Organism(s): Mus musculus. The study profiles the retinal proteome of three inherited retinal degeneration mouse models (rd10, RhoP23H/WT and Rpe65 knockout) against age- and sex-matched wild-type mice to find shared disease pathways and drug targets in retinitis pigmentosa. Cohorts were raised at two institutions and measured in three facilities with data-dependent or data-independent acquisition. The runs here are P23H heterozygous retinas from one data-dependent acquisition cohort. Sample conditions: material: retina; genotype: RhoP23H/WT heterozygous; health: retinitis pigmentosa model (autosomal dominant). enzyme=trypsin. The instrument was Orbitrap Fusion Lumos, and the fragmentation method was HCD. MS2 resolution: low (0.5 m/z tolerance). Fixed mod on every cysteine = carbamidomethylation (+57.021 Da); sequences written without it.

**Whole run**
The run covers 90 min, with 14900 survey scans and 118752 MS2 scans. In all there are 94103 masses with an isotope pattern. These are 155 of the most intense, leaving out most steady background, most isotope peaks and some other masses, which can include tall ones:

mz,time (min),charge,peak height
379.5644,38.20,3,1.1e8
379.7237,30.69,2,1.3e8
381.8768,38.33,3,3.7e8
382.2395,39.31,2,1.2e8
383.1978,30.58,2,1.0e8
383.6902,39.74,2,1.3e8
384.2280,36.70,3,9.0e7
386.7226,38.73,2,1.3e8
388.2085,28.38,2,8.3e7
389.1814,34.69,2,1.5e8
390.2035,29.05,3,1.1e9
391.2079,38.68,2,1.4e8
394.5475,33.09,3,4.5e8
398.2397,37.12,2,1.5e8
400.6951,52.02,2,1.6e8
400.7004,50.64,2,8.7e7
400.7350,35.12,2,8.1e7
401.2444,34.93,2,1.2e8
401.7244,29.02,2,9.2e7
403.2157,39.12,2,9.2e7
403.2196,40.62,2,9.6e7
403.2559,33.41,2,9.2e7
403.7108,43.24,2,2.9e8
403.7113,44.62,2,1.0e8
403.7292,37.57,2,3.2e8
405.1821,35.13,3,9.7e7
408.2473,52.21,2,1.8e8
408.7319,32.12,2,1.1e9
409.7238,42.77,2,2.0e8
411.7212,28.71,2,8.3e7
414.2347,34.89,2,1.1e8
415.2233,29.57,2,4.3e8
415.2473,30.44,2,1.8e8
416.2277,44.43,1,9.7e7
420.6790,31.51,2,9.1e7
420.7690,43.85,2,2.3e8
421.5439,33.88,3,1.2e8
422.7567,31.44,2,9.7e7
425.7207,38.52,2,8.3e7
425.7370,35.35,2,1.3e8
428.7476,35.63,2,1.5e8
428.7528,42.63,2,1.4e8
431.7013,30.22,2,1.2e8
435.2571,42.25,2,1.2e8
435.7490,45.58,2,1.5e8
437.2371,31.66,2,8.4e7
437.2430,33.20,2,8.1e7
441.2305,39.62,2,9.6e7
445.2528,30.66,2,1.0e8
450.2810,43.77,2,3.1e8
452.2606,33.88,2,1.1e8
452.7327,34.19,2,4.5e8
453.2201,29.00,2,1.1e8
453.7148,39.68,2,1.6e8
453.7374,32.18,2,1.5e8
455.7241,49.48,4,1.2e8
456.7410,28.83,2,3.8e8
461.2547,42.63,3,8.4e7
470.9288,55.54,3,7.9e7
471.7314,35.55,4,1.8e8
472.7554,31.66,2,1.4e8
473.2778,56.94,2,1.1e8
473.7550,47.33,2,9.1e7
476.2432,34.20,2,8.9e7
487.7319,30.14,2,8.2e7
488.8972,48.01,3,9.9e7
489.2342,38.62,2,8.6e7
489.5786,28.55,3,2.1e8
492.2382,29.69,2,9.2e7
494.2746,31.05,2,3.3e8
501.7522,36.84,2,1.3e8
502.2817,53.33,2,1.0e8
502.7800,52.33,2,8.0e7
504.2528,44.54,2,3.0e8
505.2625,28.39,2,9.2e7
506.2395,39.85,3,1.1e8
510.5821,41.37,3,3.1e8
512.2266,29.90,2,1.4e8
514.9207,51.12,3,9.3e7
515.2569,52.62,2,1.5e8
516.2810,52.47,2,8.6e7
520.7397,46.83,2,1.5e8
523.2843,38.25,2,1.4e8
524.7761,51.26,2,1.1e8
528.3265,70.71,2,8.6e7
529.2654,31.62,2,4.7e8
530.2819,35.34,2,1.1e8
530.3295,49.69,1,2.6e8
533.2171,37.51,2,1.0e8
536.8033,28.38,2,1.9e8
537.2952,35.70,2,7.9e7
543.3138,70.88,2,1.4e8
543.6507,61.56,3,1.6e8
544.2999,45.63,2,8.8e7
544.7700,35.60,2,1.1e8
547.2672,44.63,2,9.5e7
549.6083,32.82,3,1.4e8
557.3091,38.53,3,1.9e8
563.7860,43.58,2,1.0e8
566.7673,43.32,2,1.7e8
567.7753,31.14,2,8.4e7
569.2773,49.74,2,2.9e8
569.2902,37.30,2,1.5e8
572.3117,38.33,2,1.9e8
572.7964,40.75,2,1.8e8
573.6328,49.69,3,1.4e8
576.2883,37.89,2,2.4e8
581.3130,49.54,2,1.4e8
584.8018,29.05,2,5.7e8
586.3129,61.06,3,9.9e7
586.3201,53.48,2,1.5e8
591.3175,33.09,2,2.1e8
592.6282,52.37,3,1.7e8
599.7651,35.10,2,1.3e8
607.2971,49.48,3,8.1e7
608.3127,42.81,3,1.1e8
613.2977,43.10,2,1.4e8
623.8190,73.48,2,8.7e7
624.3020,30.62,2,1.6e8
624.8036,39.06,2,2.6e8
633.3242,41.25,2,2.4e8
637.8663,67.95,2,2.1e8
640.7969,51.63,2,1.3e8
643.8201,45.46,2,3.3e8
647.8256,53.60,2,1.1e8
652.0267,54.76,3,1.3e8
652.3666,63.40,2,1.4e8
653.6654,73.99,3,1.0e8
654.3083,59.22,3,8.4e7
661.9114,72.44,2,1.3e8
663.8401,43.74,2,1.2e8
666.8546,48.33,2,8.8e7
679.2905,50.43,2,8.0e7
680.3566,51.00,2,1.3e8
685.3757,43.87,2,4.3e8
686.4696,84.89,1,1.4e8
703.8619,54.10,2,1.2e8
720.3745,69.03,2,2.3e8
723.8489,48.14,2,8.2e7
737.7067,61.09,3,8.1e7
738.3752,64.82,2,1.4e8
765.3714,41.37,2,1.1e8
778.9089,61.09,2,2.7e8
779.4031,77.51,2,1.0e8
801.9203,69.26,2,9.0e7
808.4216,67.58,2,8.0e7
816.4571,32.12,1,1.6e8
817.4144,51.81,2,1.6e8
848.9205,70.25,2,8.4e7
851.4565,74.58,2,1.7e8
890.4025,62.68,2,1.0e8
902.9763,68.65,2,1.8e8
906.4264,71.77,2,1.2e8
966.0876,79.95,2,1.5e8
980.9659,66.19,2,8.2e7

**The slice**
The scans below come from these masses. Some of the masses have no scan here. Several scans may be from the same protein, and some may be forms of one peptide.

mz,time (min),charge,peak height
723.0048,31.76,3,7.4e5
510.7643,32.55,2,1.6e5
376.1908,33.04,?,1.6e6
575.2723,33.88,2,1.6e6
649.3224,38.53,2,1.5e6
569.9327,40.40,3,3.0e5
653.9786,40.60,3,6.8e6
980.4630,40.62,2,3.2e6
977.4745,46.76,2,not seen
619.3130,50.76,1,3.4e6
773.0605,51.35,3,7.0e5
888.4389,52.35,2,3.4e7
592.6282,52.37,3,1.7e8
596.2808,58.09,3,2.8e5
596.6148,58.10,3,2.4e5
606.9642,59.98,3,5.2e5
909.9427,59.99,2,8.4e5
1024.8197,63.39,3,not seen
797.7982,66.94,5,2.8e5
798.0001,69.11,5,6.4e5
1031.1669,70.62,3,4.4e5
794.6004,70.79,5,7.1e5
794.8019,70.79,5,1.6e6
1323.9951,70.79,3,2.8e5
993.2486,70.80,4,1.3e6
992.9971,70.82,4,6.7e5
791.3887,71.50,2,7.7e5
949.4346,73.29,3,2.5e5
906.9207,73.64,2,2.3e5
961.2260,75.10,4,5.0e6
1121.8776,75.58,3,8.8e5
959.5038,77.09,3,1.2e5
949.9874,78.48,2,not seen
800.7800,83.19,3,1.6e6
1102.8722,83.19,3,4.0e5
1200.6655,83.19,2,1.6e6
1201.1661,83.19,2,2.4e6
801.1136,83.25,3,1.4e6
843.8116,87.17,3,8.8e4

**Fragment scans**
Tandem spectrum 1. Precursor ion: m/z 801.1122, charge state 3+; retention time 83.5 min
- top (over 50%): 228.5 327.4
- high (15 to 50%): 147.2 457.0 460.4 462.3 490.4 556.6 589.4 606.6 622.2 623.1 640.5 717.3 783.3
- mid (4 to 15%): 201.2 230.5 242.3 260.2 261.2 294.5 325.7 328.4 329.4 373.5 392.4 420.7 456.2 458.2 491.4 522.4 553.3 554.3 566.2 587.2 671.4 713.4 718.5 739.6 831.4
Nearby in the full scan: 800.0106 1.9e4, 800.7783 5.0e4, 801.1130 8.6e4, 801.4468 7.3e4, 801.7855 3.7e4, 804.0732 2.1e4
Top candidate: VQVYPPVGAMSVLTQLQESLLK at M+1 - more likely than not or VQVYPPVGAMSVLTQLQ(+0.98)ESLLK - less likely
Protein: S-arrestin (Sag, P20443)
Peak annotations (top candidate):
  147.2 y1
  228.5 b2
  242.3 y2-H2O
  260.2 y2
  327.4 b3
  373.5 y3
  460.4 y4
  490.4 b4
  491.4 b4 isotope
  556.6 b11-H2O²⁺
  587.2 b5 or y10²⁺
  589.4 y5
  717.3 y6

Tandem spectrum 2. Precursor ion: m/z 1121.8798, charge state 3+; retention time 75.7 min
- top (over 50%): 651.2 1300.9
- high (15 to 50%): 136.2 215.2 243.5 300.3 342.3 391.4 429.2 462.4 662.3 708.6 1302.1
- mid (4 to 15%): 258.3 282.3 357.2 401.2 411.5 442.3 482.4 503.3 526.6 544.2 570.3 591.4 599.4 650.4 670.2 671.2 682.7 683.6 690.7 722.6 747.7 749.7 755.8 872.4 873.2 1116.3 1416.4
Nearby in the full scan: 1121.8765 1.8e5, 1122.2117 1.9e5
Top candidate: IEVEQALAHPYLEQYYDPSDEPIAEAPFK at M+1 - highly likely
Protein: Mitogen-activated protein kinase 1 (Mapk1, P63085)
Peak annotations:
  136.2 immonium Y
  215.2 a2
  243.5 b2
  300.3 b5²⁺
  342.3 b3
  391.4 y3
  462.4 y4
  591.4 y5
  599.4 b5
  651.2 y12²⁺
  662.3 y6
  670.2 b6
  708.6 y13²⁺
  747.7 b13²⁺
  872.4 y8
  1300.9 y12
  1302.1 y12 isotope

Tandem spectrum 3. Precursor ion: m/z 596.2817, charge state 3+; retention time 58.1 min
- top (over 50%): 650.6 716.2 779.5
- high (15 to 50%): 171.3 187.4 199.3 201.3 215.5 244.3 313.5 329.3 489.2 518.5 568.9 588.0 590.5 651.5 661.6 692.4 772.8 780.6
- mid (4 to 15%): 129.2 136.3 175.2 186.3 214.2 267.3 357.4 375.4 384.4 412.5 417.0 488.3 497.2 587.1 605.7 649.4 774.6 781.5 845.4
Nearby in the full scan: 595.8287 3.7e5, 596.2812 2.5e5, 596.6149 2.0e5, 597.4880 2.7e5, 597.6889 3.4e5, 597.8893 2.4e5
Top candidate: GADIMYTGTLDCWRK - almost certain
Protein: ADP/ATP translocase 1 (Slc25a4, P48962)
Peak annotations:
  129.2 b2
  136.3 immonium Y
  244.3 b3
  329.3 a4
  357.4 b4
  488.3 b5
  518.5 y8²⁺
  568.9 y9²⁺
  590.5 p-H2O³⁺
  649.4 y4
  650.6 y10²⁺
  716.2 y11²⁺
  772.8 y12²⁺

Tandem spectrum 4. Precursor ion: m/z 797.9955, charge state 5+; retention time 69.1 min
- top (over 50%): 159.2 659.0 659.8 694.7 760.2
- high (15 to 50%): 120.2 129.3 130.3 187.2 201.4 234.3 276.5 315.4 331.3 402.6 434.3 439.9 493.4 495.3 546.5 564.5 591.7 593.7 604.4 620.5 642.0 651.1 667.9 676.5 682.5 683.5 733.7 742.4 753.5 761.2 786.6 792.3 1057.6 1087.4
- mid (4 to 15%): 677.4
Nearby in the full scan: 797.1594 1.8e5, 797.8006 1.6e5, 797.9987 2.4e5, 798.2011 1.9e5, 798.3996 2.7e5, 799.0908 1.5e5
Top candidate: KVQHAPPEM(+15.99)GPQPSAEASWQ(+0.98)FFMSDKPLNLSVSLSK - about even or KVQHAPPEM(+15.99)GPQ(+0.98)PSAEASWQFFMSDKPLNLSVSLSK - less likely or KVQHAPPEM(+15.99)GPQPSAEASWQFFMSDKPLNLSVSLSK at M+1 - less likely or KVQHAPPEM(+15.99)GPQPSAEASWQFFMSDKPLN(+0.98)LSVSLSK - less likely
Protein: S-arrestin (Sag, P20443), if the peptide is right
Peak annotations (top candidate):
  120.2 immonium F
  129.3 y1-H2O
  130.3 y1-NH3
  159.2 immonium W
  234.3 y2
  331.3 b6²⁺
  434.3 y4
  493.4 b4
  546.5 b10²⁺ or b5-H2O
  564.5 b5
  593.7 y11²⁺
  620.5 y6
  651.1 y12²⁺
  659.0 b12²⁺
  682.5 b19³⁺
  694.7 y13²⁺
  733.7 y7
  760.2 y14²⁺
  786.6 b15²⁺
  1057.6 y10
  1087.4 b20²⁺

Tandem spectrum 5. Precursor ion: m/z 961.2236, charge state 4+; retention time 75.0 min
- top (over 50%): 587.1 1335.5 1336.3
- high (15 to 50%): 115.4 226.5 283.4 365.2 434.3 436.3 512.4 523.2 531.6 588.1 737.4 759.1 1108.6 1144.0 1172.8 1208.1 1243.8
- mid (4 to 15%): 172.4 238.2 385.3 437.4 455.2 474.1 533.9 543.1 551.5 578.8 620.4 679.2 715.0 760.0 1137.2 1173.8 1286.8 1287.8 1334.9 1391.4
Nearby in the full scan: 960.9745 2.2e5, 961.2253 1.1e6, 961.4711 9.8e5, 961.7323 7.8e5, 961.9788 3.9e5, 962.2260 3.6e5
Top candidate: VQHAPPEMGPQPSAEASWQ(+0.98)FFMSDKPLNLSVSLSK - about even or VQHAPPEMGPQPSAEASWQFFMSDKPLN(+0.98)LSVSLSK - less likely or VQHAPPEMGPQPSAEASWQFFMSDKPLNLSVSLSK at M+1 - less likely
Protein: S-arrestin (Sag, P20443), if the peptide is right
Peak annotations (top candidate):
  365.2 b3
  434.3 y4
  436.3 b4
  437.4 b4 isotope
  587.1 b11²⁺
  620.4 y6
  1137.2 b31³⁺
  1144.0 y20²⁺
  1208.1 y21²⁺
  1243.8 y22²⁺
  1335.5 y24²⁺

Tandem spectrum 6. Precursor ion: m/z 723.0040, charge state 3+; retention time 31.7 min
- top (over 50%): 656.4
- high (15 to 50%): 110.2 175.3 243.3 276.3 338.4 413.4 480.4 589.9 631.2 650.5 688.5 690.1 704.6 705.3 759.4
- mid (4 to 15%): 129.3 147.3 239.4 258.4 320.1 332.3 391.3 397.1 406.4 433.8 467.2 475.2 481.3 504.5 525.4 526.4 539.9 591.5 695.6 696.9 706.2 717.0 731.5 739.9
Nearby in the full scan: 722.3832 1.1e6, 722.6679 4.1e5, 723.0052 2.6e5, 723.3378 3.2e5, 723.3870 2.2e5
Top candidate: VTHETSAHEGQTEAPSIDEK at M+1 - highly likely
Protein: Ubiquitin carboxyl-terminal hydrolase isozyme L3 (Uchl3, Q9JKB1) (or a close relative)
Peak annotations:
  110.2 immonium H
  129.3 y1-H2O
  147.3 y1
  258.4 y2-H2O
  276.3 y2
  338.4 b3
  391.3 y3
  467.2 b4
  504.5 y4
  525.4 b10²⁺
  591.5 y5
  656.4 y18³⁺
  688.5 y6
  690.1 y19³⁺
  695.6 b13-H2O²⁺
  704.6 b13²⁺
  717.0 p-H2O³⁺
  739.9 b14²⁺
  759.4 y7

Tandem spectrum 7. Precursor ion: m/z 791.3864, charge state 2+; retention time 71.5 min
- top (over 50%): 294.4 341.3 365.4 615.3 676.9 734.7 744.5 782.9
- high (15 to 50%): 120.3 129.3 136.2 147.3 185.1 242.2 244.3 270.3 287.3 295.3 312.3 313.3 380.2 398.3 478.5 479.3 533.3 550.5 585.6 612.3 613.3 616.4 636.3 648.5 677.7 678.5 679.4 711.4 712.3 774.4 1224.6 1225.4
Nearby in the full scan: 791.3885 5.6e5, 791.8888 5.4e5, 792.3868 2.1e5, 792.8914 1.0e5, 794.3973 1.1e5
Top candidate: no confident match

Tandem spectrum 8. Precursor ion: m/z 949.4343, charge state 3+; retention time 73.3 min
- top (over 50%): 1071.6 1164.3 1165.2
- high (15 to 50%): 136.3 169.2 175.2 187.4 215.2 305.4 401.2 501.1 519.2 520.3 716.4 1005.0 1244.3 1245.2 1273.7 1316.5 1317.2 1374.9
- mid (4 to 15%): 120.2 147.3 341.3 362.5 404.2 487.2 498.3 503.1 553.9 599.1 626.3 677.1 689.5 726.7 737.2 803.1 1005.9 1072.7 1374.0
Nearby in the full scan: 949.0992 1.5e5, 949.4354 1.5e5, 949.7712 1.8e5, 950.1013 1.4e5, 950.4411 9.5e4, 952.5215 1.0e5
Top candidate: VDSGCWMLYERPN(+0.98)YQGYQYFLR - about even or VDSGCWMLYERPNYQ(+0.98)GYQYFLR - less likely
The doubt is over which residue is modified.
Protein: Gamma-crystallin A (Cryga, P04345), if the peptide is right
Peak annotations (top candidate):
  120.2 immonium F
  136.3 immonium Y
  175.2 y1
  187.4 a2
  215.2 b2
  341.3 b4-H2O
  501.1 b5-H2O
  519.2 b5
  677.1 y10²⁺
  726.7 y5
  1071.6 y16²⁺
  1164.3 y17²⁺
  1316.5 y20²⁺
  1374.0 y21²⁺

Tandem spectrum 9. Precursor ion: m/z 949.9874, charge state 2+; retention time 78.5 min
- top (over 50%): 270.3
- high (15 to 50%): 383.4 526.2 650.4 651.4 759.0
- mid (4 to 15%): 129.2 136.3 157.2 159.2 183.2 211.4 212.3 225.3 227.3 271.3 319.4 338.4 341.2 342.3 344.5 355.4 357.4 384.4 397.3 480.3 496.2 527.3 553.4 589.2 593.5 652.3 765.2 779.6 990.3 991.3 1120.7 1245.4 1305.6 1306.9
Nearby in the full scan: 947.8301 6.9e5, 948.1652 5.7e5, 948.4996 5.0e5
Top candidate: GVILPIWEPQ(+0.98)DPSFGDK - more likely than not or GVILPIWEPQDPSFGDK at M+1 - less likely
Deamidation and a 13C precursor both add about 1 Da.
Protein: Sodium/calcium exchanger 1 (Slc8a1, P70414)
Peak annotations (top candidate):
  157.2 b2
  159.2 immonium W
  270.3 b3
  319.4 y3
  355.4 a4
  383.4 b4
  480.3 b5
  496.2 y9²⁺
  553.4 y5
  593.5 b6
  650.4 y6
  759.0 y13²⁺
  779.6 b7
  991.3 y9
  1120.7 y10
  1306.9 y11

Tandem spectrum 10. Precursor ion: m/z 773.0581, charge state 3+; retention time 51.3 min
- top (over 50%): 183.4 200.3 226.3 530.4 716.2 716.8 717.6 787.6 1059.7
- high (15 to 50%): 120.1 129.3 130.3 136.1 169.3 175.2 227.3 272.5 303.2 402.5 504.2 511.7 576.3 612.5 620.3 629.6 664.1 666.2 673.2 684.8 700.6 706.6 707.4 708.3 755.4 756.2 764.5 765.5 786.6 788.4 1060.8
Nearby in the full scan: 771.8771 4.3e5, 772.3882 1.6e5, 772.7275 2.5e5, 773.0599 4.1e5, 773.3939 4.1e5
Top candidate: AQPAPKPEPSFSEYASVQVQR at M+1 - highly likely
Protein: Tyrosine-protein phosphatase non-receptor type substrate 1 (Sirpa, P97797)
Peak annotations:
  120.1 immonium F
  136.1 immonium Y
  175.2 y1
  200.3 b2
  303.2 y2
  402.5 y3
  530.4 y4
  612.5 y5-NH3 or y16-H2O³⁺
  629.6 y5
  706.6 y19³⁺
  716.8 y6
  765.5 b14²⁺
  787.6 y7
  788.4 y7 isotope

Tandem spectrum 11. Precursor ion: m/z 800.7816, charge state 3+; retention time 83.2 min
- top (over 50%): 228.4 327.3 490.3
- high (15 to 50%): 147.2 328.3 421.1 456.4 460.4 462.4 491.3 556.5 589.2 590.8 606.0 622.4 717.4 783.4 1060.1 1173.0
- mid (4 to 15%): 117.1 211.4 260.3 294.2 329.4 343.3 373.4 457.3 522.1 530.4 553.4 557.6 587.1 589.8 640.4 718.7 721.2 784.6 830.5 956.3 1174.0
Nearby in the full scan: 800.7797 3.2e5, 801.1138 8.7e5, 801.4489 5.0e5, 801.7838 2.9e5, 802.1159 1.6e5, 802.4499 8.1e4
Top candidate: VQVYPPVGAMSVLTQLQESLLK - almost certain
Protein: S-arrestin (Sag, P20443)
Peak annotations:
  147.2 y1
  228.4 b2
  260.3 y2
  327.3 b3
  373.4 y3
  460.4 y4
  462.4 a4
  490.3 b4
  491.3 b4 isotope
  530.4 y9²⁺
  556.5 b11-H2O²⁺
  589.2 y5
  606.0 b12-H2O²⁺
  717.4 y6
  783.4 b7
  784.6 b7 isotope
  830.5 y7
  956.3 y18²⁺

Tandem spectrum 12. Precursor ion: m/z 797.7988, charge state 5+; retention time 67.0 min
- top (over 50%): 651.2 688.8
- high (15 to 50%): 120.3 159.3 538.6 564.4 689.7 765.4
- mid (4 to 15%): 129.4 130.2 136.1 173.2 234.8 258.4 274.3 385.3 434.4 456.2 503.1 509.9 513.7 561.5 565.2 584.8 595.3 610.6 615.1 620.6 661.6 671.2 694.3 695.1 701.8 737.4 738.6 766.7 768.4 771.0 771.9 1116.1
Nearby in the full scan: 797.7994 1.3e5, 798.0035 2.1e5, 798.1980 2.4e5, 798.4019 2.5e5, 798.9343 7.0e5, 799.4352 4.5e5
Top candidate: KVQHAPPEMGPQPSAEASWQFFM(+15.99)SDKPLNLSVSLSK - more likely than not or KVQHAPPEM(+15.99)GPQPSAEASWQFFMSDKPLNLSVSLSK - less likely
The doubt is over which residue is modified.
Protein: S-arrestin (Sag, P20443)
Peak annotations (top candidate):
  120.3 immonium F
  159.3 immonium W
  434.4 y4
  509.9 b9²⁺
  538.6 b10²⁺
  564.4 b5
  615.1 b18³⁺
  620.6 y6
  651.2 b12²⁺ or y12²⁺
  661.6 b6

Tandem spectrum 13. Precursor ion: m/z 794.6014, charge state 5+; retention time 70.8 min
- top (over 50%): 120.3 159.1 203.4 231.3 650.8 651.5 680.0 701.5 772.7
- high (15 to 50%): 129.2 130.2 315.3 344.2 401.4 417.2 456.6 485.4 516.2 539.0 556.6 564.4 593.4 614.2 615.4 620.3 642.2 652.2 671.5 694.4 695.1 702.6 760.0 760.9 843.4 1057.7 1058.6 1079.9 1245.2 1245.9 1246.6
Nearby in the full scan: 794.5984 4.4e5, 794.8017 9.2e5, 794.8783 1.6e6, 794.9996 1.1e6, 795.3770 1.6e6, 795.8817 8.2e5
Top candidate: KVQHAPPEMGPQPSAEASWQFFMSDKPLNLSVSLSK - highly likely
Protein: S-arrestin (Sag, P20443)
Peak annotations:
  120.3 immonium F
  129.2 y1-H2O
  159.1 immonium W
  417.2 y4-NH3
  516.2 y5-NH3
  564.4 b5
  593.4 y11²⁺
  620.3 y6
  650.8 b12²⁺ or y12²⁺
  694.4 y13²⁺
  760.0 y14²⁺
  1057.7 y10
  1058.6 b10-NH3
  1079.9 b29³⁺

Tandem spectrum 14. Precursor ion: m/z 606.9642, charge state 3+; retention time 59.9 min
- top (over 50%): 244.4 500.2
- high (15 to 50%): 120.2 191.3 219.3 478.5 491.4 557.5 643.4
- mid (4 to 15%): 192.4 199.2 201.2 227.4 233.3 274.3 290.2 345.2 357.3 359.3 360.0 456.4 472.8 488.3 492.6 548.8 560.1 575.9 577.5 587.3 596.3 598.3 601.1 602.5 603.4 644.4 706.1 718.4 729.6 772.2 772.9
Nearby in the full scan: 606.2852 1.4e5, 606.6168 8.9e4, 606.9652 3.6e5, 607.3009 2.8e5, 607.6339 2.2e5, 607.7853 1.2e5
Top candidate: AFASDITDPEEDK(+43.01)IPK - highly likely
Protein: S-arrestin (Sag, P20443)
Peak annotations:
  120.2 immonium F
  191.3 a2
  201.2 b2-H2O
  219.3 b2
  227.4 y2-NH3
  244.4 y2
  290.2 b3
  357.3 y3
  359.3 b4-H2O
  500.2 y8²⁺
  557.5 y9²⁺
  643.4 y5
  644.4 y5 isotope

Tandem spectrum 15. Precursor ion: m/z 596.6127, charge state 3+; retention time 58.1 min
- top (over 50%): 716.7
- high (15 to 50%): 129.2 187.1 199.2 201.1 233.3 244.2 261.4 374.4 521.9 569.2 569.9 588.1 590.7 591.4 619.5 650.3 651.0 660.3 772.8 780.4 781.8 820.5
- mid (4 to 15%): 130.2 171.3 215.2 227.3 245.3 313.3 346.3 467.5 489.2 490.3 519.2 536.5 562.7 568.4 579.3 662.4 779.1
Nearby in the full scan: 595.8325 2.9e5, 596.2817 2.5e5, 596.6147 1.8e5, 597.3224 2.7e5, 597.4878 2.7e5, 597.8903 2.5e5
Top candidate: GADIMYTGTLDCWRK at M+1 - about even or GADIMYTGTLDCWR(+0.98)K - less likely or PFRDCADVYQAGFNK - less likely
Protein: ADP/ATP translocase 1 (Slc25a4, P48962), if the peptide is right
Peak annotations (top candidate):
  129.2 b2
  244.2 b3
  489.2 y3
  569.2 y9²⁺
  569.9 b11²⁺
  590.7 p-H2O³⁺
  772.8 y12²⁺

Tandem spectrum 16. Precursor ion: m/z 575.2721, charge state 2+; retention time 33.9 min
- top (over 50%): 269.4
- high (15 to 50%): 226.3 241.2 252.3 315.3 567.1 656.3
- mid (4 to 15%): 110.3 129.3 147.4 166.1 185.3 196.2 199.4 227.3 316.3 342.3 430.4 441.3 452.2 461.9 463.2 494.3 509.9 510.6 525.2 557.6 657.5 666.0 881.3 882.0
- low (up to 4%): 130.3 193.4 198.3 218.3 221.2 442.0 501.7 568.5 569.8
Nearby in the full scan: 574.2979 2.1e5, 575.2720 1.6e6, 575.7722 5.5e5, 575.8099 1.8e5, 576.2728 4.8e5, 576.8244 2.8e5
Top candidate: MHPQPEDPAK - almost certain
Protein: S-arrestin (Sag, P20443)
Peak annotations:
  110.3 immonium H
  129.3 y1-H2O
  218.3 y2
  241.2 a2
  252.3 b2-NH3
  269.4 b2
  315.3 y3
  430.4 y4
  441.3 y8²⁺
  494.3 b4
  509.9 y9²⁺
  656.3 y6
  657.5 y6 isotope

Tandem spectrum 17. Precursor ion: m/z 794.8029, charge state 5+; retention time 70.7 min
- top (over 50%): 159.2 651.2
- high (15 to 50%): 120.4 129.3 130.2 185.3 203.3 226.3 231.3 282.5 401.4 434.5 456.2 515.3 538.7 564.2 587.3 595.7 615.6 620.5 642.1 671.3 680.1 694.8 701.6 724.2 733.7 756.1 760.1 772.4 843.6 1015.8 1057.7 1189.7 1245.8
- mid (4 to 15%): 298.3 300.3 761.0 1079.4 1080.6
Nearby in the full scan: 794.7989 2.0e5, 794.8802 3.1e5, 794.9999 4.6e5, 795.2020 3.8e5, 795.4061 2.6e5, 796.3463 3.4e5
Top candidate: KVQHAPPEMGPQPSAEASWQFFMSDKPLNLSVSLSK at M+1 - about even or KVQHAPPEMGPQ(+0.98)PSAEASWQFFMSDKPLNLSVSLSK - less likely or KVQ(+0.98)HAPPEMGPQPSAEASWQFFMSDKPLNLSVSLSK - less likely
Protein: S-arrestin (Sag, P20443), if the peptide is right
Peak annotations (top candidate):
  120.4 immonium F
  159.2 immonium W
  515.3 y5-H2O
  538.7 b10²⁺
  564.2 b5
  587.3 b11²⁺
  620.5 y6
  651.2 b12²⁺ or y12²⁺
  694.8 y13²⁺
  733.7 y7
  760.1 y14²⁺
  1057.7 y10

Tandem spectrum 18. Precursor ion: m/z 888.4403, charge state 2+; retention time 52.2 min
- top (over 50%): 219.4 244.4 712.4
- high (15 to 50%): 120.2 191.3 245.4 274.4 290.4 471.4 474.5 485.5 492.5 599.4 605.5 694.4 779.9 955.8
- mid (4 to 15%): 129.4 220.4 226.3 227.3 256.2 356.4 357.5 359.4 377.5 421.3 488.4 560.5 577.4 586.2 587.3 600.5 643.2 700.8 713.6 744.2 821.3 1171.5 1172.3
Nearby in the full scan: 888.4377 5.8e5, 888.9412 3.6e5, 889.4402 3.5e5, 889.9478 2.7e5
Compared with scan 14, the neutral mass is about 43.00 Da lighter. Shared peaks include that scan's b2, b3, y2 and y3.
Top candidate: AFASDITDPEEDKIPK - almost certain
Protein: S-arrestin (Sag, P20443)
Peak annotations:
  120.2 immonium F
  129.4 y1-H2O
  191.3 a2
  219.4 b2
  226.3 y2-H2O
  244.4 y2
  290.4 b3
  357.5 y3
  359.4 b4-H2O
  377.5 b4
  474.5 b5-H2O
  485.5 y4
  492.5 b5
  577.4 a6 or y10-H2O²⁺
  605.5 b6
  643.2 y11²⁺
  700.8 y12²⁺
  744.2 y13²⁺
  955.8 y8

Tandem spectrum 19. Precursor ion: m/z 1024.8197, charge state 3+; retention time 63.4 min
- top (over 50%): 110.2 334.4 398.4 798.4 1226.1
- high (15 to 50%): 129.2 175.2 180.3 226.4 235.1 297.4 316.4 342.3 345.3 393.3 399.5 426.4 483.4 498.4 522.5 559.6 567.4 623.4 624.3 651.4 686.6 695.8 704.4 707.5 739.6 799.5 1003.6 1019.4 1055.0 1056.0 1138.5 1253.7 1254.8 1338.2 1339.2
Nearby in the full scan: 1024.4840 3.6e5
Top candidate: LM(+15.99)HPQ(+0.98)PEDPAKESVQDENLVFEEFAR - about even or LM(+15.99)HPQPEDPAKESVQDENLVFEEFAR at M+1 - less likely or LM(+15.99)HPQPEDPAKESVQDEN(+0.98)LVFEEFAR - less likely or LM(+15.99)HPQPEDPAKESVQ(+0.98)DENLVFEEFAR - less likely
Protein: S-arrestin (Sag, P20443), if the peptide is right
Peak annotations (top candidate):
  110.2 immonium H
  175.2 y1
  393.3 y3
  483.4 b8²⁺
  522.5 y4
  567.4 b10²⁺
  651.4 y5
  695.8 b12²⁺
  704.4 b6-NH3
  739.6 b13²⁺
  798.4 y6
  799.5 y6 isotope
  1055.0 y18²⁺
  1138.5 b20²⁺
  1253.7 y10
  1338.2 y23²⁺

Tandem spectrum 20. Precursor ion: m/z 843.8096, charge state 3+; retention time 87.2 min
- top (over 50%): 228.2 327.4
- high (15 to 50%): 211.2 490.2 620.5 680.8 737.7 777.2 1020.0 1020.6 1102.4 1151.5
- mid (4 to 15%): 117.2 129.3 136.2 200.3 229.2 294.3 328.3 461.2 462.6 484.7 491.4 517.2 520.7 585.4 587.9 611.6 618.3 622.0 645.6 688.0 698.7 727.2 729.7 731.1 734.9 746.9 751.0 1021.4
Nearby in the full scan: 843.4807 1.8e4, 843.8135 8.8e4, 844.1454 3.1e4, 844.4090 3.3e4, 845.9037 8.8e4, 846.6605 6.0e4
Top candidate: VQVYPPVGAMSVLTQLQESLLKK at M+1 - about even
Protein: S-arrestin (Sag, P20443), if the peptide is right
Peak annotations:
  136.2 immonium Y
  200.3 a2
  211.2 b2-NH3
  228.2 b2
  327.4 b3
  490.2 b4
  680.8 y19³⁺
  734.9 y20³⁺ or y13-H2O²⁺
  777.2 b15-H2O²⁺
  1020.0 y19²⁺
  1151.5 y21²⁺

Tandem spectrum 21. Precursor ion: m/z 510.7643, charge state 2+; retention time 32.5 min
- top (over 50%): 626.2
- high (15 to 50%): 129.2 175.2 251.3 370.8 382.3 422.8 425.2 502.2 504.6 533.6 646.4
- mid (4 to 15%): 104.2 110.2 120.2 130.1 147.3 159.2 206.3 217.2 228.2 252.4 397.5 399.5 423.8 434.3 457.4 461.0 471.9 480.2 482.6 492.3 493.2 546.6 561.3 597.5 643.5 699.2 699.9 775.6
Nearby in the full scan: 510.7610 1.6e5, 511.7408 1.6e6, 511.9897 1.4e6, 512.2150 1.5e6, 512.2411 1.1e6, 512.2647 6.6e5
Top candidate: ASSEIVTEGK - almost certain
Protein: Sentrin-specific protease 7 (Senp7, Q8BUH8)
Peak annotations:
  129.2 y1-H2O
  147.3 y1
  159.2 b2
  228.2 b3-H2O
  434.3 y4
  502.2 p-H2O²⁺
  533.6 y5
  646.4 y6
  775.6 y7

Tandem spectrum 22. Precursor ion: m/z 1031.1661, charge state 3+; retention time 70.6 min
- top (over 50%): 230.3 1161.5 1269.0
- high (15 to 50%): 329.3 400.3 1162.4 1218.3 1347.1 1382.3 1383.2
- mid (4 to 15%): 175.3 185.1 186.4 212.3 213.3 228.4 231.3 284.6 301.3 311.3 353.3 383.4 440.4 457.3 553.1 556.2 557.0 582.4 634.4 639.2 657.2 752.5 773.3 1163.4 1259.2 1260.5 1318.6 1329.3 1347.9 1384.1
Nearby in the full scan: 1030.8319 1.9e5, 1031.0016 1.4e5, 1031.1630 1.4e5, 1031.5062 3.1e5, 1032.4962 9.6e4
Top candidate: DNVAGVTLPVFEHYHEGTDSYELTGLAR(+0.98) - less likely
Protein: V-type proton ATPase subunit D (Atp6v1d, P57746), if the peptide is right
Peak annotations:
  212.3 b2-H2O
  230.3 b2
  301.3 a3
  311.3 b3-H2O
  329.3 b3
  383.4 b4-NH3
  400.3 b4
  440.4 b5-NH3
  457.3 b5
  556.2 b6
  657.2 b7
  752.5 b8-H2O
  1161.5 y20²⁺
  1218.3 y21²⁺
  1269.0 y22²⁺
  1318.6 y23²⁺
  1329.3 b24-H2O²⁺
  1347.1 y24²⁺
  1382.3 y25²⁺

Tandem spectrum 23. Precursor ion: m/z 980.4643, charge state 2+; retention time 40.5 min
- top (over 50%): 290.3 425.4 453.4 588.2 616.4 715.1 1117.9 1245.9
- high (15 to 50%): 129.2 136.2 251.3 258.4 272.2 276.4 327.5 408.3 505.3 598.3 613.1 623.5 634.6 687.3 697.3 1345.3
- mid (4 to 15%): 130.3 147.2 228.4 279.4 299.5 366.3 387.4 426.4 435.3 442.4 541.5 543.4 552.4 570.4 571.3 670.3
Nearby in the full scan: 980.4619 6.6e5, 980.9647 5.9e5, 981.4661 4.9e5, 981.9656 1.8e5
Top candidate: SSDYYVKPVASEETQEK - almost certain
Protein: S-arrestin (Sag, P20443)
Peak annotations:
  129.2 y1-H2O
  136.2 immonium Y
  147.2 y1 or a2
  258.4 y2-H2O
  272.2 b3-H2O
  276.4 y2
  290.3 b3
  387.4 y3-NH3
  425.4 a4
  435.3 b4-H2O
  453.4 b4
  505.3 y4
  598.3 b5-H2O
  616.4 b5
  623.5 y11²⁺
  634.6 y5
  687.3 a6
  1117.9 y10
  1245.9 y11

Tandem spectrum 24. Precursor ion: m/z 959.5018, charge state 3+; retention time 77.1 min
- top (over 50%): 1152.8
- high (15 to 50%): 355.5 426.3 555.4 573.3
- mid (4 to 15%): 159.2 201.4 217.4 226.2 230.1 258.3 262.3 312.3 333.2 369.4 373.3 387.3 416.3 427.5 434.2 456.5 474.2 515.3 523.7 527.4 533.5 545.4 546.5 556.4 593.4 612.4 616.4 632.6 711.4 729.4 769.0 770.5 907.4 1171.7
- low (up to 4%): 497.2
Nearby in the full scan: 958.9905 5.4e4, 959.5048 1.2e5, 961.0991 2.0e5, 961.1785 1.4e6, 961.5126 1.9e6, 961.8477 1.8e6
Top candidate: WAESVPQEAPGLSNTSLIILHQLEDK at M+1 - more likely than not or WAESVPQ(+0.98)EAPGLSNTSLIILHQLEDK - less likely
Protein: Nuclear pore complex protein Nup133 (Nup133, Q8R0G9)
Peak annotations (top candidate):
  159.2 immonium W
  230.1 a2
  258.3 b2
  262.3 y2
  369.4 b3-H2O
  373.3 y3-H2O
  387.3 b3
  474.2 b4
  545.4 a5
  555.4 b5-H2O
  556.4 b5-H2O isotope
  573.3 b5
  770.5 a7

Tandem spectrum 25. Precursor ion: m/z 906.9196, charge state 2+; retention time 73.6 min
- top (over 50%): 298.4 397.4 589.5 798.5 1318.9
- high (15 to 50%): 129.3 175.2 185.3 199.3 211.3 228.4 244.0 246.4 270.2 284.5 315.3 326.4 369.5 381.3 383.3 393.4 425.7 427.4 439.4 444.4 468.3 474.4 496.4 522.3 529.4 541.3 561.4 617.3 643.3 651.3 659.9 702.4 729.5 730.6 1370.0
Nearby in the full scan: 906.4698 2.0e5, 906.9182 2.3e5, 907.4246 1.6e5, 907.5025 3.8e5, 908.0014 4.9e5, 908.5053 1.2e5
Top candidate: ESVQDEN(+0.98)LVFEEFAR - highly likely or ESVQ(+0.98)DENLVFEEFAR - less likely
The doubt is over which residue is modified.
Protein: S-arrestin (Sag, P20443)
Peak annotations (top candidate):
  175.2 y1
  199.3 b2-H2O
  228.4 y2-H2O
  246.4 y2
  298.4 b3-H2O
  393.4 y3
  427.4 b4-NH3
  444.4 b4
  522.3 y4
  541.3 b5-H2O
  651.3 y5
  798.5 y6
  1370.0 y11

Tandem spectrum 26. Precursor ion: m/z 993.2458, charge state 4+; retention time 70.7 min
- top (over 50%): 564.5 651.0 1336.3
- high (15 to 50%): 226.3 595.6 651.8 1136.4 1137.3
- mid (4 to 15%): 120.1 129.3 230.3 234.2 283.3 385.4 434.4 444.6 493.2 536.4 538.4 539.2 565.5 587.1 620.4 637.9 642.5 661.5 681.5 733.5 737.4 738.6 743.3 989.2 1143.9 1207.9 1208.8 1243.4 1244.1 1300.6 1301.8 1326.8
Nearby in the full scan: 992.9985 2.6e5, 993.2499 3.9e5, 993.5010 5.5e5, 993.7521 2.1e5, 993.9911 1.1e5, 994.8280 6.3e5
Top candidate: KVQHAPPEMGPQPSAEASWQFFMSDKPLN(+0.98)LSVSLSK - less likely or KVQHAPPEMGPQPSAEASWQFFMSDKPLNLSVSLSK at M+1 - less likely or KVQHAPPEMGPQ(+0.98)PSAEASWQFFMSDKPLNLSVSLSK - less likely or KVQHAPPEMGPQPSAEASWQ(+0.98)FFMSDKPLNLSVSLSK - less likely
Protein: S-arrestin (Sag, P20443)
Peak annotations (top candidate):
  120.1 immonium F
  129.3 y1-H2O
  234.2 y2
  434.4 y4
  444.6 b8²⁺
  493.2 b4
  536.4 a5
  538.4 b10²⁺
  564.5 b5
  565.5 b5 isotope
  587.1 b11²⁺
  620.4 y6
  651.0 b12²⁺
  661.5 b6
  733.5 y7
  743.3 b14²⁺
  989.2 p-H2O⁴⁺
  1136.4 y31³⁺
  1143.9 y20²⁺ or b21-H2O²⁺
  1207.9 y21²⁺
  1244.1 y22²⁺
  1300.6 b12
  1301.8 y12

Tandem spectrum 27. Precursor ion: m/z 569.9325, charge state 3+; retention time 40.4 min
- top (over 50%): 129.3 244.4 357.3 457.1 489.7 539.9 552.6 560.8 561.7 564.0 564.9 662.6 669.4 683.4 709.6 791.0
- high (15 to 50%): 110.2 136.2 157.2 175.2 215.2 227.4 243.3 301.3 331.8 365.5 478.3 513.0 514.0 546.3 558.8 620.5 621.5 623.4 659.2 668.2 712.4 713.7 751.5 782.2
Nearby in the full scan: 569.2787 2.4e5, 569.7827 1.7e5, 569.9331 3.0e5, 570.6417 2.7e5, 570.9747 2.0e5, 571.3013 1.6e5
Top candidate: QGDDGGVTPEMAAPHPK at M+1 - highly likely
Protein: Sentrin-specific protease 7 (Senp7, Q8BUH8)
Peak annotations:
  110.2 immonium H
  244.4 y2
  301.3 b3
  365.5 b8²⁺
  478.3 y4
  489.7 y9²⁺
  539.9 y10²⁺
  620.5 y6
  751.5 y7

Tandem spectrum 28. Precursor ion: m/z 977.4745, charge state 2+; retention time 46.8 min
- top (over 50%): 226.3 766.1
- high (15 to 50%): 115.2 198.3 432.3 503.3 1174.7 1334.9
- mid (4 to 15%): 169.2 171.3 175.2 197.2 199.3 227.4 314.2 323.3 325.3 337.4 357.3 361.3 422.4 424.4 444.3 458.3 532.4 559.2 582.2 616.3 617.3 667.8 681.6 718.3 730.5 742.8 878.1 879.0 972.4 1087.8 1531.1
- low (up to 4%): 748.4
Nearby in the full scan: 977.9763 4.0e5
Top candidate: VVPQPVCSN(+0.98)GGQNLAAGER - almost certain
Protein: Cyclic nucleotide-gated channel beta-1 (Cngb1, E1AZ71)
Peak annotations:
  171.3 a2
  175.2 y1
  361.3 y3
  424.4 b4
  432.3 y4
  458.3 y9²⁺
  503.3 y5 or b5-H2O
  616.3 y6
  617.3 y6 isotope
  667.8 y13²⁺
  730.5 y7
  766.1 y15²⁺
  972.4 y10
  1087.8 y11
  1174.7 y12
  1334.9 y13

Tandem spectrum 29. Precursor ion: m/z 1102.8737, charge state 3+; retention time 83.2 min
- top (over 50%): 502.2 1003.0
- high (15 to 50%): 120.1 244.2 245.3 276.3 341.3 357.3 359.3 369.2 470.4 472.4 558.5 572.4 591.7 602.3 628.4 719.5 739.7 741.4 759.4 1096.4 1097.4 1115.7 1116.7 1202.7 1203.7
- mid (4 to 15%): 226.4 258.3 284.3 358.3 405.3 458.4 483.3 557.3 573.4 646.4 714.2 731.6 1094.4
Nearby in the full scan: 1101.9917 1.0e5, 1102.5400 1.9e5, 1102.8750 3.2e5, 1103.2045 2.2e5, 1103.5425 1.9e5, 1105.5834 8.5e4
Top candidate: VFVHGDDLDGFFQEIDENILPADFGGTLPK at M+1 - more likely than not or VFVHGDDLDGFFQ(+0.98)EIDENILPADFGGTLPK - less likely or VFVHGDDLDGFFQEIDEN(+0.98)ILPADFGGTLPK - less likely
Protein: Retinaldehyde-binding protein 1 (Rlbp1, Q9Z275), if the peptide is right
Peak annotations (top candidate):
  120.1 immonium F
  244.2 y2
  258.3 y5²⁺
  357.3 y3
  458.4 y4
  483.3 b4
  502.2 y10²⁺
  558.5 y11²⁺
  572.4 y6
  719.5 y7
  739.7 b13²⁺
  1096.4 b19²⁺
  1115.7 y11
  1116.7 y11 isotope
  1202.7 b11
  1203.7 b11 isotope

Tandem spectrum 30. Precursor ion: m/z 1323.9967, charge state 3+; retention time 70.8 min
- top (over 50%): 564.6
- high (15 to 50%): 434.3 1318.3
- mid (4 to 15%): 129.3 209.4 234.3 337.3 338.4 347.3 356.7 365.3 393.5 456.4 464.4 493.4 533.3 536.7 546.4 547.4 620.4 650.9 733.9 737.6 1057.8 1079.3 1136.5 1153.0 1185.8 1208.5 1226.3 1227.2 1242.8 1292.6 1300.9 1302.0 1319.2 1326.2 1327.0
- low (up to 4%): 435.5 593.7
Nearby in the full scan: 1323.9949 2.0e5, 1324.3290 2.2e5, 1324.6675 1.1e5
Top candidate: KVQHAPPEMGPQPSAEASWQFFMSDKPLNLSVSLSK at M+1 - highly likely
Protein: S-arrestin (Sag, P20443)
Peak annotations:
  129.3 y1-H2O
  234.3 y2
  347.3 y3
  434.3 y4
  435.5 y4 isotope
  493.4 b4
  533.3 y5
  546.4 b5-H2O
  564.6 b5
  593.7 y11²⁺
  620.4 y6
  1057.8 y10
  1079.3 b20²⁺
  1153.0 b21²⁺
  1185.8 y11
  1208.5 b33³⁺
  1226.3 b22²⁺
  1300.9 y12
  1302.0 y12 isotope
  1326.2 b24-H2O²⁺ or y24-H2O²⁺

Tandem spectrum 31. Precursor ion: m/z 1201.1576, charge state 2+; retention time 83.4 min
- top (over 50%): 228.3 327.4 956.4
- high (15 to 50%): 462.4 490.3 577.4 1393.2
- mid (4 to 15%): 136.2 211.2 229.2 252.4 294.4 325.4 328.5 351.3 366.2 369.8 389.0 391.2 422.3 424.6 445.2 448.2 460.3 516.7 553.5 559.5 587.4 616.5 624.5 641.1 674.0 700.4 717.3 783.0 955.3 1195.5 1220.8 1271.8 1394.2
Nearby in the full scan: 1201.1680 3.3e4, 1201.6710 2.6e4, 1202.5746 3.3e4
Top candidate: VQVYPPVGAMSVLTQLQESLLK at M+1 - less likely or VQVYPPVGAMSVLTQ(+0.98)LQESLLK - less likely or VQVYPPVGAMSVLTQLQ(+0.98)ESLLK - less likely
Protein: S-arrestin (Sag, P20443), if the peptide is right
Peak annotations (top candidate):
  136.2 immonium Y
  211.2 b2-NH3
  228.3 b2
  327.4 b3
  460.3 y4
  462.4 a4
  490.3 b4
  559.5 a5
  587.4 b5
  700.4 y6-NH3
  717.3 y6
  956.4 y18²⁺
  1271.8 y11

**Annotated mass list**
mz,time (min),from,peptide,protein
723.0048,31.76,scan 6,VTHETSAHEGQTEAPSIDEK at M+1,Uchl3 (or a close relative)
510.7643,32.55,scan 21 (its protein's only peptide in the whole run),ASSEIVTEGK,Senp7 (rests on one peptide)
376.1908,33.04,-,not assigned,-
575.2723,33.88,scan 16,MHPQPEDPAK,Sag
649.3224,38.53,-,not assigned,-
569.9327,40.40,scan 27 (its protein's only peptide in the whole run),QGDDGGVTPEMAAPHPK at M+1,Senp7 (rests on one peptide)
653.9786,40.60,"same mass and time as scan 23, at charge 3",SSDYYVKPVASEETQEK,Sag
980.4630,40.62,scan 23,SSDYYVKPVASEETQEK,Sag
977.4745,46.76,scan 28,VVPQPVCSN(+0.98)GGQNLAAGER,Cngb1
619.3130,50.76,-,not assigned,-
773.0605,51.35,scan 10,AQPAPKPEPSFSEYASVQVQR at M+1,Sirpa
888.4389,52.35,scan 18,AFASDITDPEEDKIPK,Sag
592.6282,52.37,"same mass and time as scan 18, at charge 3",AFASDITDPEEDKIPK,Sag
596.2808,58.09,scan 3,GADIMYTGTLDCWRK,Slc25a4
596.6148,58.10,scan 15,GADIMYTGTLDCWRK at M+1 (only a guess),"Slc25a4, if the peptide is right"
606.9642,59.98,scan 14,AFASDITDPEEDK(+43.01)IPK,Sag
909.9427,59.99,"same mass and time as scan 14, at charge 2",AFASDITDPEEDK(+43.01)IPK,Sag
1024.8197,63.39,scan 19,LM(+15.99)HPQ(+0.98)PEDPAKESVQDENLVFEEFAR (only a guess),"Sag, if the peptide is right"
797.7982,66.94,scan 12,KVQHAPPEMGPQPSAEASWQFFM(+15.99)SDKPLNLSVSLSK (site uncertain),Sag
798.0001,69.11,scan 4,KVQHAPPEM(+15.99)GPQPSAEASWQ(+0.98)FFMSDKPLNLSVSLSK (only a guess),"Sag, if the peptide is right"
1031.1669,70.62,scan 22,DNVAGVTLPVFEHYHEGTDSYELTGLAR(+0.98) (only a guess),"Atp6v1d, if the peptide is right"
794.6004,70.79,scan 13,KVQHAPPEMGPQPSAEASWQFFMSDKPLNLSVSLSK,Sag
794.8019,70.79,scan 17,KVQHAPPEMGPQPSAEASWQFFMSDKPLNLSVSLSK at M+1 (uncertain),"Sag, if the peptide is right"
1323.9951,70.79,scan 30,KVQHAPPEMGPQPSAEASWQFFMSDKPLNLSVSLSK at M+1,Sag
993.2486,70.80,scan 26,KVQHAPPEMGPQPSAEASWQFFMSDKPLN(+0.98)LSVSLSK (modification uncertain),Sag
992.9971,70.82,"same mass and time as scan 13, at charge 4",KVQHAPPEMGPQPSAEASWQFFMSDKPLNLSVSLSK,Sag
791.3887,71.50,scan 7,not assigned,-
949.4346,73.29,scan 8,VDSGCWMLYERPN(+0.98)YQGYQYFLR (only a guess),"Cryga, if the peptide is right"
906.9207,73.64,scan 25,ESVQDEN(+0.98)LVFEEFAR (site uncertain),Sag
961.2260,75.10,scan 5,VQHAPPEMGPQPSAEASWQ(+0.98)FFMSDKPLNLSVSLSK (only a guess),"Sag, if the peptide is right"
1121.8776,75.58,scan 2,IEVEQALAHPYLEQYYDPSDEPIAEAPFK at M+1,Mapk1
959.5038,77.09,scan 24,WAESVPQEAPGLSNTSLIILHQLEDK at M+1 (modification uncertain),Nup133
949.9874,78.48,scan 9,GVILPIWEPQ(+0.98)DPSFGDK (uncertain),Slc8a1
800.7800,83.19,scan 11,VQVYPPVGAMSVLTQLQESLLK,Sag
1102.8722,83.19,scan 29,VFVHGDDLDGFFQEIDENILPADFGGTLPK at M+1 (uncertain),"Rlbp1, if the peptide is right"
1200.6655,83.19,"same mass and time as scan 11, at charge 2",VQVYPPVGAMSVLTQLQESLLK,Sag
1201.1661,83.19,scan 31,VQVYPPVGAMSVLTQLQESLLK at M+1 (only a guess),"Sag, if the peptide is right"
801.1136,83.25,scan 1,VQVYPPVGAMSVLTQLQESLLK at M+1 (modification uncertain),Sag
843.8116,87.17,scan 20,VQVYPPVGAMSVLTQLQESLLKK at M+1 (uncertain),"Sag, if the peptide is right"

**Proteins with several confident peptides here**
- Scans 1, 11, 12, 13, 14, 16, 18, 23, 25, 26 and 30: 6 peptides of S-arrestin (Sag, P20443). These scans cover residues 89-110, 152-167, 177-212, 252-268 and 357-381 of its 403 residues. Scans 4, 5, 17, 19, 20 and 31 may belong here too.
- Scans 21 and 27: 2 peptides of Sentrin-specific protease 7 (Senp7, Q8BUH8). These scans cover residues 11-20 and 241-257 of its 1037 residues.